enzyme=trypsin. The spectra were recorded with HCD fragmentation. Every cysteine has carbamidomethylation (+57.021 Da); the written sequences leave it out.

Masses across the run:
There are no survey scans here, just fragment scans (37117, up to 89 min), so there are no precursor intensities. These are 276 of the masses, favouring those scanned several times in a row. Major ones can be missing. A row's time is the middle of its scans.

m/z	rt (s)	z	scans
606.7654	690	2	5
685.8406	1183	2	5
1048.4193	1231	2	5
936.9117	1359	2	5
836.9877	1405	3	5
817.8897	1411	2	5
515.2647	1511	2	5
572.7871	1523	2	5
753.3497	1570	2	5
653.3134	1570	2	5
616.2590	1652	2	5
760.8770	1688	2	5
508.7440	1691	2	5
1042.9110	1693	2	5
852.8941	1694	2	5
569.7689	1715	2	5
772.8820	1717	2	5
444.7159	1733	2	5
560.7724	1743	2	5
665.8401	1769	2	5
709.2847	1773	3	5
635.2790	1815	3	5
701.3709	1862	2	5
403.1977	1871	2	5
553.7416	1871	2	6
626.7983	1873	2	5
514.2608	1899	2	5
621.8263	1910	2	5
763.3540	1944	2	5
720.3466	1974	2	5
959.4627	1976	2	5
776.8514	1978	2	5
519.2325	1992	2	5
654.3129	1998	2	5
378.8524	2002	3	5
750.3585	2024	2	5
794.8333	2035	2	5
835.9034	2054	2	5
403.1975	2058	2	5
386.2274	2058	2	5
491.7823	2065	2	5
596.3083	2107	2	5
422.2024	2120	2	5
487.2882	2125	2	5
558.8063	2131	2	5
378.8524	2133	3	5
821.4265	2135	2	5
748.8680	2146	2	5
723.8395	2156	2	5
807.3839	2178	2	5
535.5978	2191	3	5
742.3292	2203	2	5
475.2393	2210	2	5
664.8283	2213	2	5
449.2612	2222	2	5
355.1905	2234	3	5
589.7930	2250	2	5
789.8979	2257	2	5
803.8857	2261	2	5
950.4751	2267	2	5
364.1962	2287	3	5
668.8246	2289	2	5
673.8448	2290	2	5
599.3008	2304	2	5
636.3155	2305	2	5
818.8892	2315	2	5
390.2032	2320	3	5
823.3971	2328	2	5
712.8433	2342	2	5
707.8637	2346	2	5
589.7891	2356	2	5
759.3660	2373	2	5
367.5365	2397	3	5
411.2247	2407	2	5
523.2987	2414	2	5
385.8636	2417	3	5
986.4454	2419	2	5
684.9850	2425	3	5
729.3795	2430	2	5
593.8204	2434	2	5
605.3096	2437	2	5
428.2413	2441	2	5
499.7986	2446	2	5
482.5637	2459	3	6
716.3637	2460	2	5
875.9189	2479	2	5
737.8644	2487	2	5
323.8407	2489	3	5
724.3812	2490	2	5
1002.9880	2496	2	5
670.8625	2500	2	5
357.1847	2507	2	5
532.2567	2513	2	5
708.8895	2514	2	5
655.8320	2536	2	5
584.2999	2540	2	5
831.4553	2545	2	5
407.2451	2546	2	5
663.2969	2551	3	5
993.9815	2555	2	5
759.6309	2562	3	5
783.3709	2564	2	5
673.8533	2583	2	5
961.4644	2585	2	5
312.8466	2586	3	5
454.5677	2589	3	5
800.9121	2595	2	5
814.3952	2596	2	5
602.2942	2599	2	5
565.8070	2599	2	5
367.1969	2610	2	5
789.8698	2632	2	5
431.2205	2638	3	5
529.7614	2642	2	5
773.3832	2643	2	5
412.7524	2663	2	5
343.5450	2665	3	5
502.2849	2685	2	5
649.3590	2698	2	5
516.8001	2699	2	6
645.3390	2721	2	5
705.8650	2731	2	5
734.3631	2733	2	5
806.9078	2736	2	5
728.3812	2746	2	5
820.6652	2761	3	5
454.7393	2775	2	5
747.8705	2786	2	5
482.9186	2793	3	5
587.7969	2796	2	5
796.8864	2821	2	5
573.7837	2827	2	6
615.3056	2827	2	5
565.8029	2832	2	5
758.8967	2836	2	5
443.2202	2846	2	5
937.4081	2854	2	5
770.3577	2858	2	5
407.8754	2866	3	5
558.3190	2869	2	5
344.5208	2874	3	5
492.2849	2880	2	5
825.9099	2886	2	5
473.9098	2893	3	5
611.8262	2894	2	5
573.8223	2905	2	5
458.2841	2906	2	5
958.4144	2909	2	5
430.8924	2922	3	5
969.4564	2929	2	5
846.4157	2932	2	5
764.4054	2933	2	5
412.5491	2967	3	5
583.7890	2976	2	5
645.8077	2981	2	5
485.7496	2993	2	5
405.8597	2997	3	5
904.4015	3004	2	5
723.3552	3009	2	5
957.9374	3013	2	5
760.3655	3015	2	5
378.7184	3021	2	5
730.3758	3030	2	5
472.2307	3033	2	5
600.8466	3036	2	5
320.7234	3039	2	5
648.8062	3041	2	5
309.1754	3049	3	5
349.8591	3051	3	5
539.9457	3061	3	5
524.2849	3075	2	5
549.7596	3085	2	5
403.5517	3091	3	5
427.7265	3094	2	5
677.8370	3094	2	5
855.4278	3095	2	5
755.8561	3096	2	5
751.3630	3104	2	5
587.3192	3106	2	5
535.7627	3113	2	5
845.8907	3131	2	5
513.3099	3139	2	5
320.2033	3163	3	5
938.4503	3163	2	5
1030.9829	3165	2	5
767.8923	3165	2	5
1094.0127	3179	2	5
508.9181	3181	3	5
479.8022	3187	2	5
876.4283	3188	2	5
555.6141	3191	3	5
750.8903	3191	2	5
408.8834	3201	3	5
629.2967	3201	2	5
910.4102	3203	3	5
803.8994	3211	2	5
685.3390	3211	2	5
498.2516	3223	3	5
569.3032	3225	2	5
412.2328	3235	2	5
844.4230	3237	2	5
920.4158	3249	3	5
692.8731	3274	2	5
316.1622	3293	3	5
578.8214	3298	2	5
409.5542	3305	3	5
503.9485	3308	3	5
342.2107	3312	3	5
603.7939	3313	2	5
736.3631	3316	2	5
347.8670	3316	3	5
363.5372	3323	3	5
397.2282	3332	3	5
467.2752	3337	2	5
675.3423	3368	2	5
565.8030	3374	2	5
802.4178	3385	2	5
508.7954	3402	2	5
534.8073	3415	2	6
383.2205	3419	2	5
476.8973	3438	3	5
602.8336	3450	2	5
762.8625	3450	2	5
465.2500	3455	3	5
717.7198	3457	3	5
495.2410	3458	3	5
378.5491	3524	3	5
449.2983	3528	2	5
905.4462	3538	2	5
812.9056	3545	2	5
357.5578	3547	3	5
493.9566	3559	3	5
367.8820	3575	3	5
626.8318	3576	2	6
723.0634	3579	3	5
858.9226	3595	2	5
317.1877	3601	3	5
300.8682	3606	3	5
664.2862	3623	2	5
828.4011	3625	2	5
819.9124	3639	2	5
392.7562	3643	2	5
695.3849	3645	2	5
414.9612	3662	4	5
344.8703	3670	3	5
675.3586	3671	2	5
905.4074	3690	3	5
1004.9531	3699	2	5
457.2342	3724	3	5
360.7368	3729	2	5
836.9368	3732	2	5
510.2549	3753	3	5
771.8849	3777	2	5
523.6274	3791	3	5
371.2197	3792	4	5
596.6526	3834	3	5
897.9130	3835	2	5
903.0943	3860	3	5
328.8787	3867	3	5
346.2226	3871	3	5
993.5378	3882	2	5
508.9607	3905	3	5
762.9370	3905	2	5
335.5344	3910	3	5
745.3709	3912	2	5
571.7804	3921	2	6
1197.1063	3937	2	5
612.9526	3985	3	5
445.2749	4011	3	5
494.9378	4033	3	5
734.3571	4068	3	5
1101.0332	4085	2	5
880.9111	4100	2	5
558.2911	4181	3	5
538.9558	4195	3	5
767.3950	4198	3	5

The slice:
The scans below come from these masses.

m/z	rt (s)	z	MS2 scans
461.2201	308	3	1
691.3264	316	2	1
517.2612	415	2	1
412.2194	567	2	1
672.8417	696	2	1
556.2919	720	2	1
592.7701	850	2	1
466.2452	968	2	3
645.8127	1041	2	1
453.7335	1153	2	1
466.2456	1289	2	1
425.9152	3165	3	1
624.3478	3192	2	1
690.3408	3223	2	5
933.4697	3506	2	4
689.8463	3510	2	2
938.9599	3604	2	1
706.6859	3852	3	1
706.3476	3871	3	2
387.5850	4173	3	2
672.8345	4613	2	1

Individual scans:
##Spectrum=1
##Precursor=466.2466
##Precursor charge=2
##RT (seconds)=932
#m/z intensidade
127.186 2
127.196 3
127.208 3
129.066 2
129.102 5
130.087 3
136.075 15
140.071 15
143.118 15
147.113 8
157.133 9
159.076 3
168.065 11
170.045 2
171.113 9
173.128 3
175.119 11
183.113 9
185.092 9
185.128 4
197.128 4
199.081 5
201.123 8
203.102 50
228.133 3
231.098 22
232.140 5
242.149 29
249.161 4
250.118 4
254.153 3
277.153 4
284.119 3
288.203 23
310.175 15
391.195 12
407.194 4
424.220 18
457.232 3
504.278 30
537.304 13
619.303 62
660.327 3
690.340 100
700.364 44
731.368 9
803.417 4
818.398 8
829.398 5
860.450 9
Call: AGLADSEIR (secure, 98%)
Peaks accounted for:
  129.066 b_2
  143.118 internal GL-CO
  157.133 internal LA-CO
  171.113 internal GL
  175.119 y_1
  185.128 internal LA
  242.149 b_3
  288.203 y_2
  504.278 y_4
  619.303 y_5
  690.340 y_6
  803.417 y_7
  860.450 y_8

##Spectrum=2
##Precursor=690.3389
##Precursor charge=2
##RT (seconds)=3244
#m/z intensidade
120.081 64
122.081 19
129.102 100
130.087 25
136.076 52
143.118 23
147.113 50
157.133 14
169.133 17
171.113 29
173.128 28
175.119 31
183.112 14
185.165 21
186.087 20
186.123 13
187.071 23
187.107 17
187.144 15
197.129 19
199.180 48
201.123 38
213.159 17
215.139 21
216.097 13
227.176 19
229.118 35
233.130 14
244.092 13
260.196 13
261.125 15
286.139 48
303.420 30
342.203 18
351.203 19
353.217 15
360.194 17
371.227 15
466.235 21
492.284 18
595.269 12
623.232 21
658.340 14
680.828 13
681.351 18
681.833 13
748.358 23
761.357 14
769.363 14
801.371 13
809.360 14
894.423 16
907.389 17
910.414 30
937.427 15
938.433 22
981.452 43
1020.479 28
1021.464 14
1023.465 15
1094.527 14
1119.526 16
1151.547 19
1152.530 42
Call: LDGLATDVEN[+0.9840]GFK (secure, 99%)
Peaks accounted for:
  120.081 immonium F
  129.102 y_1-H2O
  130.087 y_1-NH3
  147.113 y_1
  201.123 a_2
  229.118 b_2
  286.139 b_3
  351.203 y_3
  466.235 y_4
  595.269 y_5
  681.833 precursor-NH3 2+
  809.360 y_7
  910.414 y_8
  981.452 y_9
  1094.527 y_10
  1151.547 y_11

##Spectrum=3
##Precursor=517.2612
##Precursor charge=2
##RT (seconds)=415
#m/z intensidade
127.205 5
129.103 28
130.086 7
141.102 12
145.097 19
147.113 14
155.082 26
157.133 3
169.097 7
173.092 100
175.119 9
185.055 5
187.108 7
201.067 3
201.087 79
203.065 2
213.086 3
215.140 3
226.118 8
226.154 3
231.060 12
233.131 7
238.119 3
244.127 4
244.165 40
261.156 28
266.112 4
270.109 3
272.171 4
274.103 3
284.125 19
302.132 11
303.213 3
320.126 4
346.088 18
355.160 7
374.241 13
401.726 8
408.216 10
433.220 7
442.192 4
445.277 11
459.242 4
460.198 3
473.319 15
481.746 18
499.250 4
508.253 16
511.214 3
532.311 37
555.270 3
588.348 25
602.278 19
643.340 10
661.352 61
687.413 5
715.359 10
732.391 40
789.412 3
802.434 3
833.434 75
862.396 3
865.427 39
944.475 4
Call: AETAESALNK (secure, 99%)
Peaks accounted for:
  129.103 y_1-H2O
  130.086 y_1-NH3
  147.113 y_1
  173.092 a_2
  201.087 b_2
  244.127 y_2-NH3
  261.156 y_2
  284.125 b_3-H2O
  302.132 b_3
  355.160 b_4-H2O
  374.241 y_3
  408.216 y_8-H2O 2+
  445.277 y_4
  481.746 y_9 2+
  508.253 precursor-H2O 2+
  532.311 y_5
  643.340 y_6-H2O
  661.352 y_6
  715.359 y_7-NH3
  732.391 y_7
  833.434 y_8
  944.475 y_9-H2O

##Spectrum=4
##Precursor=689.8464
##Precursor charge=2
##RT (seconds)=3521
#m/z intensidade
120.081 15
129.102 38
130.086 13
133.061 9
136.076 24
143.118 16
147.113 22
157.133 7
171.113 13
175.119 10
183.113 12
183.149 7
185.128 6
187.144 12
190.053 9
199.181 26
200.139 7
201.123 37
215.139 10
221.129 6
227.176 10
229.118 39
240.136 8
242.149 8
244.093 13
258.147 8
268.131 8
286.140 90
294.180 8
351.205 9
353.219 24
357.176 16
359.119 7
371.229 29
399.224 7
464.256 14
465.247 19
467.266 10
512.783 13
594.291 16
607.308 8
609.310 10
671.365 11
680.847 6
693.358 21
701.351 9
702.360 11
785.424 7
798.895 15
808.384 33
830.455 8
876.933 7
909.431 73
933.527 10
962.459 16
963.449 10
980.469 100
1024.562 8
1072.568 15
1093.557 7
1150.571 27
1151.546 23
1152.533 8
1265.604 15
Against scan 2, the neutral mass is about 0.98 Da lighter. Shared peaks include scan 2's b_2, b_3, y_1 and y_3. Shifted by that mass: that scan's y_4 to 465.247, y_5 to 594.291, y_7 to 808.384, y_8 to 909.431, y_9 to 980.469.
Call: LDGLATDVENGFK (secure, 99%)
Peaks accounted for:
  120.081 immonium F
  129.102 y_1-H2O
  130.086 y_1-NH3
  143.118 internal GL-CO
  147.113 y_1
  157.133 internal LA-CO
  171.113 internal GL
  185.128 internal LA
  201.123 a_2
  229.118 b_2
  242.149 internal GLA
  244.093 internal EN
  258.147 a_3
  268.131 b_3-H2O
  286.140 b_3
  294.180 y_2
  351.205 y_3
  357.176 internal DGLA
  371.229 a_4
  399.224 b_4
  465.247 y_4
  594.291 y_5
  680.847 precursor-H2O 2+
  693.358 y_6
  808.384 y_7
  909.431 y_8
  962.459 y_9-H2O
  963.449 y_9-NH3
  980.469 y_9
  1093.557 y_10
  1150.571 y_11
  1265.604 y_12

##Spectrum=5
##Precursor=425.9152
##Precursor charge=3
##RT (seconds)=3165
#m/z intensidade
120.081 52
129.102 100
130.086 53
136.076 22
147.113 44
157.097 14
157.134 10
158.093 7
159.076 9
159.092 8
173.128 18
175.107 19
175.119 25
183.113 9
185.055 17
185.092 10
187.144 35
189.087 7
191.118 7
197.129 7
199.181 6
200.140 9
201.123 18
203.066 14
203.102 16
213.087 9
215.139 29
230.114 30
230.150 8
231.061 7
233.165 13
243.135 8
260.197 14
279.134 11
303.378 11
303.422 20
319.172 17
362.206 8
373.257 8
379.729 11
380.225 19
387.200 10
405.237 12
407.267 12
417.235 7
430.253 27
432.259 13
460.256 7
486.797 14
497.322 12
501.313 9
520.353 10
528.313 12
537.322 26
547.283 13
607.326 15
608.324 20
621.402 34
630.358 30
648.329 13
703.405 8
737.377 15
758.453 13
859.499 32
Call: TTTLTKEQVVR (secure, 99%)
Peaks accounted for:
  158.093 y_1-NH3
  175.107 a_2
  175.119 y_1
  185.092 b_2-H2O
  203.102 b_2
  373.257 y_3
  379.729 y_6 2+
  417.235 b_4
  430.253 y_7 2+
  486.797 y_8 2+
  501.313 y_4
  528.313 y_9-H2O 2+
  537.322 y_9 2+
  630.358 y_5
  758.453 y_6
  859.499 y_7

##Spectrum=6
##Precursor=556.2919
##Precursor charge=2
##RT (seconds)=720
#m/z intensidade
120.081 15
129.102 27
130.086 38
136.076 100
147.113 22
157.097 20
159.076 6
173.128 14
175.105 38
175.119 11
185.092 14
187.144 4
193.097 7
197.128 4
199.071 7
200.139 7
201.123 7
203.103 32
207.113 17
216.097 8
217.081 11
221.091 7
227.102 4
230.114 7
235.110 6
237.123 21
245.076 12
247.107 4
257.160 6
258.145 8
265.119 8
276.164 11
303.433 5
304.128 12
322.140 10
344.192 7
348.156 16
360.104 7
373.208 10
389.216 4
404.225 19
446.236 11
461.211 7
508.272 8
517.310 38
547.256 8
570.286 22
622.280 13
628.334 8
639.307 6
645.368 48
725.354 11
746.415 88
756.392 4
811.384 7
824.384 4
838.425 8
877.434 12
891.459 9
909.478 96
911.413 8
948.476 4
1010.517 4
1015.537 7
Call: TTYTQLQTR (secure, 99%)
Peaks accounted for:
  136.076 immonium Y
  175.105 a_2
  175.119 y_1
  185.092 b_2-H2O
  203.103 b_2
  230.114 internal TQ
  237.123 internal TY-CO
  247.107 internal TY-H2O
  265.119 internal TY
  276.164 y_2
  348.156 b_3-H2O
  404.225 y_3
  446.236 y_7-H2O 2+
  517.310 y_4
  645.368 y_5
  746.415 y_6
  909.478 y_7
  1010.517 y_8

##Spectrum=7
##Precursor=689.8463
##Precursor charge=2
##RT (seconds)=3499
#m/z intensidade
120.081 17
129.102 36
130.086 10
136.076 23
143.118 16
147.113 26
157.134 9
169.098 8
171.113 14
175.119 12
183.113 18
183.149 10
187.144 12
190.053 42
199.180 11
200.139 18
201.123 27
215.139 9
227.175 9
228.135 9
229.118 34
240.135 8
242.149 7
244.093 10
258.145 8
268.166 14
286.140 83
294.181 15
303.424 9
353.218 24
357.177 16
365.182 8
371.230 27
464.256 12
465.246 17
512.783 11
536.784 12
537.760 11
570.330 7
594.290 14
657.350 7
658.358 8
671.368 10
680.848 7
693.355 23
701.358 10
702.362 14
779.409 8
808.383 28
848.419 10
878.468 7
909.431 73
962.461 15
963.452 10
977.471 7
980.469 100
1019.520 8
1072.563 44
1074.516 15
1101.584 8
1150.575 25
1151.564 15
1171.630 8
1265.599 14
Same precursor as scan 4 and at about the same time. Recurring here: scan 4's y_4, y_5, y_6, y_7, y_8, y_9, y_11 and y_12.
Call: LDGLATDVENGFK (secure, 99%)
Peaks accounted for:
  120.081 immonium F
  129.102 y_1-H2O
  130.086 y_1-NH3
  143.118 internal GL-CO
  147.113 y_1
  171.113 internal GL
  201.123 a_2
  229.118 b_2
  242.149 internal GLA
  244.093 internal EN
  258.145 a_3
  286.140 b_3
  294.181 y_2
  357.177 internal DGLA
  465.246 y_4
  594.290 y_5
  680.848 precursor-H2O 2+
  693.355 y_6
  808.383 y_7
  909.431 y_8
  962.461 y_9-H2O
  980.469 y_9
  1150.575 y_11
  1265.599 y_12

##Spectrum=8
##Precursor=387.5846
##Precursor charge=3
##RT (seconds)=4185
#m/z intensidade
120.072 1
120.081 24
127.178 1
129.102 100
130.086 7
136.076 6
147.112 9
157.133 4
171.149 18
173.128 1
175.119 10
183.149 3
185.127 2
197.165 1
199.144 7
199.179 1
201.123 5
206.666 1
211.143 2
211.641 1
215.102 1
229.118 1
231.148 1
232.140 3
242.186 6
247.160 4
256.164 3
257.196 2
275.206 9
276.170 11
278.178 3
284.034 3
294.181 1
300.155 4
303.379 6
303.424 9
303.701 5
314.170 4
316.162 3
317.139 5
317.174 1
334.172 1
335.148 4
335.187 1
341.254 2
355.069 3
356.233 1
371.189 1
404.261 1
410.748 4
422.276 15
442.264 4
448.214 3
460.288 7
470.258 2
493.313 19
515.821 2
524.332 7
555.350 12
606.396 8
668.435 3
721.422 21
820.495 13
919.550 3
Call: LKVVDLAFKK (secure, 99%)
Peaks accounted for:
  120.081 immonium F
  129.102 y_1-H2O
  130.086 y_1-NH3
  147.112 y_1
  157.133 internal LA-CO
  171.149 internal VV-CO
  185.127 internal LA
  199.144 internal VV
  201.123 internal DL-CO
  211.641 y_3 2+
  215.102 internal VD
  229.118 internal DL
  242.186 b_2
  247.160 y_4 2+
  257.196 y_2-H2O
  275.206 y_2
  276.170 internal FK
  278.178 b_5 2+
  300.155 internal DLA
  303.701 y_5 2+
  314.170 internal VVD
  341.254 b_3
  410.748 y_7 2+
  422.276 y_3
  442.264 internal KVVD
  460.288 y_8 2+
  493.313 y_4
  515.821 y_9-NH3 2+
  524.332 y_9 2+
  555.350 b_5
  606.396 y_5
  668.435 b_6
  721.422 y_6
  820.495 y_7
  919.550 y_8

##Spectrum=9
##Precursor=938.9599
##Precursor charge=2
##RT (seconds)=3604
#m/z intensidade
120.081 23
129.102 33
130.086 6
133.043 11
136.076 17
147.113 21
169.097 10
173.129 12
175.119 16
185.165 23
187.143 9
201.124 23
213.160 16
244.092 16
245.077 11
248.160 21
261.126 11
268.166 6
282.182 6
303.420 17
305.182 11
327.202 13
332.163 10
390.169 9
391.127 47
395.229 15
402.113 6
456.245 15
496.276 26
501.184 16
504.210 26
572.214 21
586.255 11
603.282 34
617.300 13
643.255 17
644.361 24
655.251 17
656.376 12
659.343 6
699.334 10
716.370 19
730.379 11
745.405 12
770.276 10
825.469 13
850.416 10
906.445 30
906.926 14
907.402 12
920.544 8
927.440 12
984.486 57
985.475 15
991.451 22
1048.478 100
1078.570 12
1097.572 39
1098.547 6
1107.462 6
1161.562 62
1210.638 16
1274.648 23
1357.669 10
Call: IVNEM[+15.9949]IIGGGM[+15.9949]AYTFTK (secure, 99%)
Peaks accounted for:
  120.081 immonium F
  129.102 y_1-H2O
  130.086 y_1-NH3
  136.076 immonium Y
  147.113 y_1
  185.165 a_2
  213.160 b_2
  244.092 internal NE
  248.160 y_2
  261.126 internal M[+15.9949]I
  327.202 b_3
  390.169 internal EM[+15.9949]I
  391.127 internal NEM[+15.9949]
  395.229 y_3
  456.245 b_4
  496.276 y_4
  504.210 internal NEM[+15.9949]I
  586.255 b_5-NH3
  603.282 b_5
  659.343 y_5
  699.334 b_6-NH3
  716.370 b_6
  730.379 y_6
  984.486 y_10-CH4SO
  991.451 y_9
  1048.478 y_10
  1161.562 y_11
  1274.648 y_12

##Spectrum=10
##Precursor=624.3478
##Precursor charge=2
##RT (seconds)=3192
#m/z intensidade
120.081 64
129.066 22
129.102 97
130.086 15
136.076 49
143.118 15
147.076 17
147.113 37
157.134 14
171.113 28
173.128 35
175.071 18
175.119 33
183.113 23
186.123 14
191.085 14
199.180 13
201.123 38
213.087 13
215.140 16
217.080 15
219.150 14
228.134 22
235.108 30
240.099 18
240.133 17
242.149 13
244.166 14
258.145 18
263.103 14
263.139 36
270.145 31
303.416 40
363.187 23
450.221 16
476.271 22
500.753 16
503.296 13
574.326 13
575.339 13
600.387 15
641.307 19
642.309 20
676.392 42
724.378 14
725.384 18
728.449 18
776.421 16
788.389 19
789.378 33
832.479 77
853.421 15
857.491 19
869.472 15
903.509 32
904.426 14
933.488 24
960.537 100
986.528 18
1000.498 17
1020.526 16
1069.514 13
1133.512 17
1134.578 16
Call: SSLGAGVTVLSEK (secure, 99%)
Peaks accounted for:
  129.102 y_1-H2O
  130.086 y_1-NH3
  147.076 a_2
  147.113 y_1
  175.071 b_2
  228.134 internal AGV
  242.149 internal LGA
  258.145 y_2-H2O
  270.145 b_3-H2O
  363.187 y_3
  476.271 y_4
  575.339 y_5
  676.392 y_6
  832.479 y_8
  903.509 y_9
  960.537 y_10

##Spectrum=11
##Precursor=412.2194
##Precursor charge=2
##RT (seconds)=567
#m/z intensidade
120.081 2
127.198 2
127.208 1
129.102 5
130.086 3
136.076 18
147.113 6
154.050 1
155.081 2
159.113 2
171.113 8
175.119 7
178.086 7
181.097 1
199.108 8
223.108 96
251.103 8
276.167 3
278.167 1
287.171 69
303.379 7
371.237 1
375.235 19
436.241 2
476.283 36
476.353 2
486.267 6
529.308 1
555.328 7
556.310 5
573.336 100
Call: SYPTVTR (secure, 99%)
Peaks accounted for:
  136.076 immonium Y
  171.113 internal PT-CO
  175.119 y_1
  181.097 internal PT-H2O
  199.108 internal PT
  223.108 a_2
  251.103 b_2
  276.167 y_2
  278.167 y_5-H2O 2+
  287.171 y_5 2+
  375.235 y_3
  476.283 y_4
  555.328 y_5-H2O
  556.310 y_5-NH3
  573.336 y_5

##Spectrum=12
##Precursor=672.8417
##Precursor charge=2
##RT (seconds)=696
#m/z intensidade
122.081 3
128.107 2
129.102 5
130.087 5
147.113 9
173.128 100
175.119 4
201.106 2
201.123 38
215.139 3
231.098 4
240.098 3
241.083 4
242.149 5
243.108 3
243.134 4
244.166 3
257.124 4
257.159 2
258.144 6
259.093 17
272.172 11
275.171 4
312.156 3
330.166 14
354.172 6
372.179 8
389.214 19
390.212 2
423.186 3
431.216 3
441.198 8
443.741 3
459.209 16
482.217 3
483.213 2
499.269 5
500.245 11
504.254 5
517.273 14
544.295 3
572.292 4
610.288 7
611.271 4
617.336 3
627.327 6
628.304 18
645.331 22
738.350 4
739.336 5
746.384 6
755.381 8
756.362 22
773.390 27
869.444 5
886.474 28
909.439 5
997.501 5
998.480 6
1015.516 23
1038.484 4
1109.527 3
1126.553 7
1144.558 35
Call: SIEELQQQNQK (secure, 99%)
Peaks accounted for:
  129.102 y_1-H2O
  130.087 y_1-NH3
  147.113 y_1
  173.128 a_2
  201.123 b_2
  215.139 internal IE-CO
  231.098 internal EE-CO
  241.083 internal EE-H2O
  242.149 internal LQ
  243.108 internal QN
  243.134 internal IE
  257.124 internal QQ
  257.159 y_2-H2O
  258.144 y_2-NH3
  259.093 internal EE
  275.171 y_2
  312.156 b_3-H2O
  330.166 b_3
  372.179 internal IEE
  389.214 y_3
  431.216 a_4
  441.198 b_4-H2O
  443.741 y_7 2+
  459.209 b_4
  500.245 y_4-NH3
  517.273 y_4
  544.295 a_5
  572.292 b_5
  628.304 y_5-NH3
  645.331 y_5
  756.362 y_6-NH3
  773.390 y_6
  869.444 y_7-NH3
  886.474 y_7
  997.501 y_8-H2O
  1015.516 y_8
  1126.553 y_9-H2O
  1144.558 y_9

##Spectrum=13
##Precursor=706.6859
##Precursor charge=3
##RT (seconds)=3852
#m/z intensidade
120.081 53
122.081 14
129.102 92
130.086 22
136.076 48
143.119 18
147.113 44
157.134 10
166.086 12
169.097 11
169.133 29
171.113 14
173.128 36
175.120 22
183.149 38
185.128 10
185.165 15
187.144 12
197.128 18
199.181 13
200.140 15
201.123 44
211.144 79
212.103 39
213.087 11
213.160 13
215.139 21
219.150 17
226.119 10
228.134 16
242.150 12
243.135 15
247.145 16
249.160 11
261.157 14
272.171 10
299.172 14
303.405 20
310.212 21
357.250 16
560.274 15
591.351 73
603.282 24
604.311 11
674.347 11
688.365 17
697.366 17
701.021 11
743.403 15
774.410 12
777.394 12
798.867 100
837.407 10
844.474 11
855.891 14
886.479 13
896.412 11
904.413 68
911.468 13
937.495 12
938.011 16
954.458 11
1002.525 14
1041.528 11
Call: LPVPNPNACQDHGLSCPLK via the M+1 peak (secure, 99%)
Peaks accounted for:
  129.102 y_1-H2O
  130.086 y_1-NH3
  147.113 y_1
  183.149 a_2
  211.144 b_2
  310.212 b_3
  357.250 y_3
  603.282 y_16 3+
  604.311 y_5
  774.410 y_7
  798.867 y_14 2+
  855.891 y_15 2+
  904.413 y_16 2+
  911.468 y_8

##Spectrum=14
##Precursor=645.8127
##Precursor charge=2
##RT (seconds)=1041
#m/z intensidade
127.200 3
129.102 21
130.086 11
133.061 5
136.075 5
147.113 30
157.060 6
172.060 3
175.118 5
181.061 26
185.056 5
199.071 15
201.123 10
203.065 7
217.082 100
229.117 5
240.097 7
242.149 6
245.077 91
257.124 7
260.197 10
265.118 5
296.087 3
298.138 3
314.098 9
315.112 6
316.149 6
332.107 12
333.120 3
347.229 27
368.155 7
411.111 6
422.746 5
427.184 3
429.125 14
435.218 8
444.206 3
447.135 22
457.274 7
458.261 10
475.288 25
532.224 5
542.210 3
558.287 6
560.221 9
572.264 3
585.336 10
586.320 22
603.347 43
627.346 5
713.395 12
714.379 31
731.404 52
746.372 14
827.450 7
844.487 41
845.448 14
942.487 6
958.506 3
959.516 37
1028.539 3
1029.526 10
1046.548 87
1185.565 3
Call: DESDLQQQSLK (secure, 99%)
Peaks accounted for:
  129.102 y_1-H2O
  130.086 y_1-NH3
  147.113 y_1
  185.056 internal SD-H2O
  201.123 internal SL
  203.065 internal SD
  217.082 a_2
  229.117 internal DL
  242.149 internal LQ
  245.077 b_2
  257.124 internal QQ
  260.197 y_2
  298.138 internal SDL-H2O
  314.098 b_3-H2O
  316.149 internal SDL
  332.107 b_3
  347.229 y_3
  422.746 y_7 2+
  429.125 b_4-H2O
  444.206 internal SDLQ
  447.135 b_4
  457.274 y_4-H2O
  458.261 y_4-NH3
  475.288 y_4
  532.224 a_5
  542.210 b_5-H2O
  560.221 b_5
  585.336 y_5-H2O
  586.320 y_5-NH3
  603.347 y_5
  713.395 y_6-H2O
  714.379 y_6-NH3
  731.404 y_6
  844.487 y_7
  942.487 y_8-NH3
  959.516 y_8
  1028.539 y_9-H2O
  1029.526 y_9-NH3
  1046.548 y_9

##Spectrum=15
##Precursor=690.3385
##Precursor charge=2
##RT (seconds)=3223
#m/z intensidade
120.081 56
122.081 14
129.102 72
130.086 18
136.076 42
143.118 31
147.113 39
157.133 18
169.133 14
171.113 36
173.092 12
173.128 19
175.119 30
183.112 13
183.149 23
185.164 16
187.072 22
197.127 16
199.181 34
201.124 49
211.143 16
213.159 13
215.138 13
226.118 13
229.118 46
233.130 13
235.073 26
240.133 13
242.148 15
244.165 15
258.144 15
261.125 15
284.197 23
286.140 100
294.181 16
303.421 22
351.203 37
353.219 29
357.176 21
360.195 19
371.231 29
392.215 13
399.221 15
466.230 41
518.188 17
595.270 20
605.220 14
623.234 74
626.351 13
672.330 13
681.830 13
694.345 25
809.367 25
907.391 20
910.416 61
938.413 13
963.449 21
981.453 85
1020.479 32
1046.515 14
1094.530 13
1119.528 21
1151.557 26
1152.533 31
The same precursor as scan 2 and at about the same time. The peaks in common include scan 2's y_3, y_4, y_5, y_7, y_8, y_9, y_10 and y_11.
Call: LDGLATDVEN[+0.9840]GFK (secure, 99%)
Peaks accounted for:
  120.081 immonium F
  129.102 y_1-H2O
  130.086 y_1-NH3
  143.118 internal GL-CO
  147.113 y_1
  171.113 internal GL
  173.092 internal AT
  201.124 a_2
  229.118 b_2
  242.148 internal GLA
  258.144 a_3
  286.140 b_3
  294.181 y_2
  351.203 y_3
  357.176 internal DGLA
  371.231 a_4
  399.221 b_4
  466.230 y_4
  595.270 y_5
  681.830 precursor-NH3 2+
  694.345 y_6
  809.367 y_7
  910.416 y_8
  963.449 y_9-H2O
  981.453 y_9
  1094.530 y_10
  1151.557 y_11

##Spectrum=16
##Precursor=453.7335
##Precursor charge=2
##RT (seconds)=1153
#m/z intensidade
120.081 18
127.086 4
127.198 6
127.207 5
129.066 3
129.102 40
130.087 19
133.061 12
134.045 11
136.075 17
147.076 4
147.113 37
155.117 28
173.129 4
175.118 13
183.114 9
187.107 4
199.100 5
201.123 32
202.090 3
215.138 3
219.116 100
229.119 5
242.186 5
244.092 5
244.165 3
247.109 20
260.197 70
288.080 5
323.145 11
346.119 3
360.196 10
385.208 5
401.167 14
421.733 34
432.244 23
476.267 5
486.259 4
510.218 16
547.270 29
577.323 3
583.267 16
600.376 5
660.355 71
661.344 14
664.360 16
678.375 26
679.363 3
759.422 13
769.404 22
Call: M[+15.9949]VLDGDLK (secure, 99%)
Peaks accounted for:
  129.102 y_1-H2O
  130.087 y_1-NH3
  147.113 y_1
  183.114 b_2-CH4SO
  201.123 internal LD-CO
  219.116 a_2
  229.119 internal LD
  242.186 y_2-H2O
  247.109 b_2
  260.197 y_2
  288.080 internal DGD
  360.196 b_3
  385.208 internal VLDG
  401.167 internal LDGD
  421.733 precursor-CH4SO 2+
  432.244 y_4
  547.270 y_5
  583.267 b_6-CH4SO
  660.355 y_6
  759.422 y_7

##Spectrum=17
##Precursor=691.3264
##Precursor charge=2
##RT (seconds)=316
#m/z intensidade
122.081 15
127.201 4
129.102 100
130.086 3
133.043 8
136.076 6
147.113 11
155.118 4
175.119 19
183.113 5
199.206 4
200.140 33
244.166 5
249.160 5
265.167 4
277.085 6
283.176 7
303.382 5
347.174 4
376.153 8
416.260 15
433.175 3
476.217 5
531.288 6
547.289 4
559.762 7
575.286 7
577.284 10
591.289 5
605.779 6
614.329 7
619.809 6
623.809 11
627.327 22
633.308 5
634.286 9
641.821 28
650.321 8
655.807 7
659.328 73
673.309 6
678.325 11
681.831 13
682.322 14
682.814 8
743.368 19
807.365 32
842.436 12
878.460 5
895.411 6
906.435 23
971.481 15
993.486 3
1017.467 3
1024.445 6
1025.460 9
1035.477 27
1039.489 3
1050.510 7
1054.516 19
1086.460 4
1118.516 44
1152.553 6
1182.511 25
Call: AKM[+15.9949]EVEM[+15.9949]DQIR (secure, 99%)
Peaks accounted for:
  175.119 y_1
  183.113 b_2-NH3
  200.140 b_2
  283.176 b_3-CH4SO
  347.174 b_3
  376.153 internal M[+15.9949]EV
  416.260 y_3
  476.217 b_4
  531.288 y_4
  547.289 a_5
  575.286 b_5
  614.329 y_5-CH4SO
  623.809 y_10-CH4SO 2+
  655.807 y_10 2+
  659.328 precursor-CH4SO 2+
  678.325 y_5
  682.322 precursor-H2O 2+
  682.814 precursor-NH3 2+
  743.368 y_6-CH4SO
  807.365 y_6
  842.436 y_7-CH4SO
  906.435 y_7
  971.481 y_8-CH4SO
  1017.467 y_8-H2O
  1035.477 y_8
  1118.516 y_9-CH4SO
  1182.511 y_9

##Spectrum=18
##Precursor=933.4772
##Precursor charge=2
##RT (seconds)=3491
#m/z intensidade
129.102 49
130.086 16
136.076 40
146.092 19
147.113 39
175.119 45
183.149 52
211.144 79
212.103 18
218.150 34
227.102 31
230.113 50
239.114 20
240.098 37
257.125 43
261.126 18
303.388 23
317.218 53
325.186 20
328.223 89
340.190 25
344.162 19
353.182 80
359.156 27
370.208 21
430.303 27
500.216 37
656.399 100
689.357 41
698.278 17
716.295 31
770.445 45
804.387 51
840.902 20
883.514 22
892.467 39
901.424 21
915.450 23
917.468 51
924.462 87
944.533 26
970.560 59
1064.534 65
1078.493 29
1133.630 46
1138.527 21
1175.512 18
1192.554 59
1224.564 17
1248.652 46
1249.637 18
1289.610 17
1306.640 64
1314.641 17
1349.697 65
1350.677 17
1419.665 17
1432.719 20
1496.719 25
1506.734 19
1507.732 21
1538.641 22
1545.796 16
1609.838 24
Call: QQLM[+15.9949]TDYSLNPEIVAK (probable, 90%)
Peaks accounted for:
  129.102 y_1-H2O
  130.086 y_1-NH3
  136.076 immonium Y
  147.113 y_1
  212.103 internal NP
  218.150 y_2
  227.102 internal PE
  239.114 b_2-H2O
  240.098 b_2-NH3
  257.125 b_2
  261.126 internal LM[+15.9949]
  317.218 y_3
  325.186 internal LNP
  340.190 internal PEI
  353.182 b_3-NH3
  370.208 b_3
  430.303 y_4
  500.216 b_4-NH3
  656.399 y_6
  716.295 b_6-NH3
  770.445 y_7
  883.514 y_8
  924.462 precursor-H2O 2+
  970.560 y_9
  1078.493 b_9-H2O
  1133.630 y_10
  1248.652 y_11
  1349.697 y_12
  1496.719 y_13
  1609.838 y_14

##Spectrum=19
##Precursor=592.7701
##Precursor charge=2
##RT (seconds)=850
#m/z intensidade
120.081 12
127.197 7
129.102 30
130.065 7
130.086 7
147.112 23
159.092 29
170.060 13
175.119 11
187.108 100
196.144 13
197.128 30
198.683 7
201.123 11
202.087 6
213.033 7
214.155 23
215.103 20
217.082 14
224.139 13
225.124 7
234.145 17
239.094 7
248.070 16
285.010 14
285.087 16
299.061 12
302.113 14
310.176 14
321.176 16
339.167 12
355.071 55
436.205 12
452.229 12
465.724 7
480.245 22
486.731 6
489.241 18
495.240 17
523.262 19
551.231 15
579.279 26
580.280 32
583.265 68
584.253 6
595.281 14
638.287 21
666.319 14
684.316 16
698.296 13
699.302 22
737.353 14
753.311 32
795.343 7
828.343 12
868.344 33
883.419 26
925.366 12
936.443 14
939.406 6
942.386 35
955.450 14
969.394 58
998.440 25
Call: WDAQTGEYSK (probable, 85%)
Peaks accounted for:
  129.102 y_1-H2O
  130.086 y_1-NH3
  147.112 y_1
  159.092 immonium W
  234.145 y_2
  302.113 b_2
  583.265 y_5
  584.253 precursor-NH3 2+
  666.319 y_6-H2O
  684.316 y_6
  795.343 y_7-NH3
  883.419 y_8
  998.440 y_9

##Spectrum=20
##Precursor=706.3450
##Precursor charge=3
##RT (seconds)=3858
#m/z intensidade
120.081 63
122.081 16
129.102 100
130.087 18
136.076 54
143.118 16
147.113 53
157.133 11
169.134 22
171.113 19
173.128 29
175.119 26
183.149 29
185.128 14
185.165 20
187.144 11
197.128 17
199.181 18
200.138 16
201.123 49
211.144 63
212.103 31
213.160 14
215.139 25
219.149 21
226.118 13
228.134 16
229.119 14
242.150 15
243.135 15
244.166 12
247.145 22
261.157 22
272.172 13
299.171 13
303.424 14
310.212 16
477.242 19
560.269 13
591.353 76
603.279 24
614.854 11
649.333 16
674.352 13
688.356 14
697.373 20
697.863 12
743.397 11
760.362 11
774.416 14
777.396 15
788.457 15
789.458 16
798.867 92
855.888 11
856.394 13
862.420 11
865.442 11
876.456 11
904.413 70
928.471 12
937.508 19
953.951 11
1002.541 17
Call: LPVPNPNACQDHGLSCPLK (probable, 90%)
Peaks accounted for:
  129.102 y_1-H2O
  130.087 y_1-NH3
  147.113 y_1
  183.149 a_2
  211.144 b_2
  310.212 b_3
  603.279 y_16 3+
  774.416 y_7
  798.867 y_14 2+
  855.888 y_15 2+
  856.394 y_15 2+ isotope
  904.413 y_16 2+
  953.951 y_17 2+

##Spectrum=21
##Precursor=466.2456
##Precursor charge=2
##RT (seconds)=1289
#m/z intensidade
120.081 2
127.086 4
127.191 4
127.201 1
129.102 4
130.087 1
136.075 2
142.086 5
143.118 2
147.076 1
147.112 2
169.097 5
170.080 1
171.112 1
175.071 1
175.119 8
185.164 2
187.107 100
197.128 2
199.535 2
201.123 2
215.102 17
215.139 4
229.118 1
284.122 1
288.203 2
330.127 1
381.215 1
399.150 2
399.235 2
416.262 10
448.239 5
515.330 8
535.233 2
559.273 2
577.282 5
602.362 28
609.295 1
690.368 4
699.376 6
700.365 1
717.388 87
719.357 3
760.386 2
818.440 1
Call: DVDSVQLR (secure, 99%)
Peaks accounted for:
  175.119 y_1
  187.107 a_2
  215.102 b_2
  288.203 y_2
  330.127 b_3
  399.150 b_4-H2O
  399.235 y_3-NH3
  416.262 y_3
  515.330 y_4
  602.362 y_5
  699.376 y_6-H2O
  700.365 y_6-NH3
  717.388 y_6

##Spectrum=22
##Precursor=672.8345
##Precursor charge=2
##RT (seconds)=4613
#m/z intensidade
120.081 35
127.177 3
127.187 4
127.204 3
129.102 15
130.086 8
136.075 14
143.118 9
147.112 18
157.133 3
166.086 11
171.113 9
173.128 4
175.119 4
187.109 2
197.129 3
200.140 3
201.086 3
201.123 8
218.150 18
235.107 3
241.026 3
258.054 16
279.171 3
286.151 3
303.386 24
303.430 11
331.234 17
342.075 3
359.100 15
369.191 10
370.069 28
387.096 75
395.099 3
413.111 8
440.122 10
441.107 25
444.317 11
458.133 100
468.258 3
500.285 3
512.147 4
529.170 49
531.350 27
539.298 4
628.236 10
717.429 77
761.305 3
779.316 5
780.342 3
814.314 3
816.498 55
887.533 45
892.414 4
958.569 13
Call: CN[-17.0265]EAAVWSLLAK (favoured, 75%)
Peaks accounted for:
  129.102 y_1-H2O
  130.086 y_1-NH3
  143.118 internal AV-CO
  147.112 y_1
  171.113 internal AV
  200.140 y_2-H2O
  201.086 internal EA
  201.123 y_2-NH3
  218.150 y_2
  241.026 b_2-NH3
  258.054 b_2
  331.234 y_3
  359.100 a_3
  370.069 b_3-NH3
  387.096 b_3
  440.122 b_4-H2O
  441.107 b_4-NH3
  444.317 y_4
  458.133 b_4
  500.285 internal WSLL
  512.147 b_5-NH3
  529.170 b_5
  531.350 y_5
  628.236 b_6
  717.429 y_6
  814.314 b_7
  816.498 y_7
  887.533 y_8
  958.569 y_9

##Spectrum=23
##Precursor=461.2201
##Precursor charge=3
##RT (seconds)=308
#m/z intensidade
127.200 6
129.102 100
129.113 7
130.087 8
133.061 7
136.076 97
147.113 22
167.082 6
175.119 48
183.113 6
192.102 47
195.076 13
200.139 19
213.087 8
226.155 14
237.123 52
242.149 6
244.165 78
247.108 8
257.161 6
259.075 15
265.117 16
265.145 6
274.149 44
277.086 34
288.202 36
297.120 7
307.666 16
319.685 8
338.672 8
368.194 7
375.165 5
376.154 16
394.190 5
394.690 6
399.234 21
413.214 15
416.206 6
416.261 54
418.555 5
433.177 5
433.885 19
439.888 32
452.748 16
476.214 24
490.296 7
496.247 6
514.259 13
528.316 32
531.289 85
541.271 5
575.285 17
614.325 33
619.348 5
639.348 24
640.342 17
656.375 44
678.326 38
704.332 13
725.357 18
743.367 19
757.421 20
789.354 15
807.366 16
Same neutral mass as scan 17, in a different charge state and at about the same time. Recurring here: that scan's b_2, b_4, b_5, y_1, y_3, y_4, y_5 and y_6.
Call: AKM[+15.9949]EVEM[+15.9949]DQIR (secure, 99%)
Peaks accounted for:
  129.113 immonium R
  175.119 y_1
  183.113 b_2-NH3
  200.139 b_2
  288.202 y_2
  376.154 internal M[+15.9949]EV
  399.234 y_3-NH3
  416.261 y_3
  439.888 precursor-CH4SO 3+
  476.214 b_4
  514.259 y_4-NH3
  531.289 y_4
  575.285 b_5
  614.325 y_5-CH4SO
  678.326 y_5
  704.332 b_6
  743.367 y_6-CH4SO
  789.354 y_6-H2O
  807.366 y_6

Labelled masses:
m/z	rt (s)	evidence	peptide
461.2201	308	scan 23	AKM[+15.9949]EVEM[+15.9949]DQIR
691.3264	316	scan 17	AKM[+15.9949]EVEM[+15.9949]DQIR
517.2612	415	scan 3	AETAESALNK
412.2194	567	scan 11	SYPTVTR
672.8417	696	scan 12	SIEELQQQNQK
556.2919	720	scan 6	TTYTQLQTR
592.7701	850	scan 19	WDAQTGEYSK
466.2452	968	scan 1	AGLADSEIR
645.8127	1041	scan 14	DESDLQQQSLK
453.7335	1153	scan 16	M[+15.9949]VLDGDLK
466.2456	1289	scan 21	DVDSVQLR
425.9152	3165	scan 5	TTTLTKEQVVR
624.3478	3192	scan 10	SSLGAGVTVLSEK
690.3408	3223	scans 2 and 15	LDGLATDVEN[+0.9840]GFK
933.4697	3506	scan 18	QQLM[+15.9949]TDYSLNPEIVAK
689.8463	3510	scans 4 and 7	LDGLATDVENGFK
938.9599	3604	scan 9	IVNEM[+15.9949]IIGGGM[+15.9949]AYTFTK
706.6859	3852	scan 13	LPVPNPNACQDHGLSCPLK via the M+1 peak
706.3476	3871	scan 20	LPVPNPNACQDHGLSCPLK
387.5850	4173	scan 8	LKVVDLAFKK
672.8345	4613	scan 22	CN[-17.0265]EAAVWSLLAK (uncertain)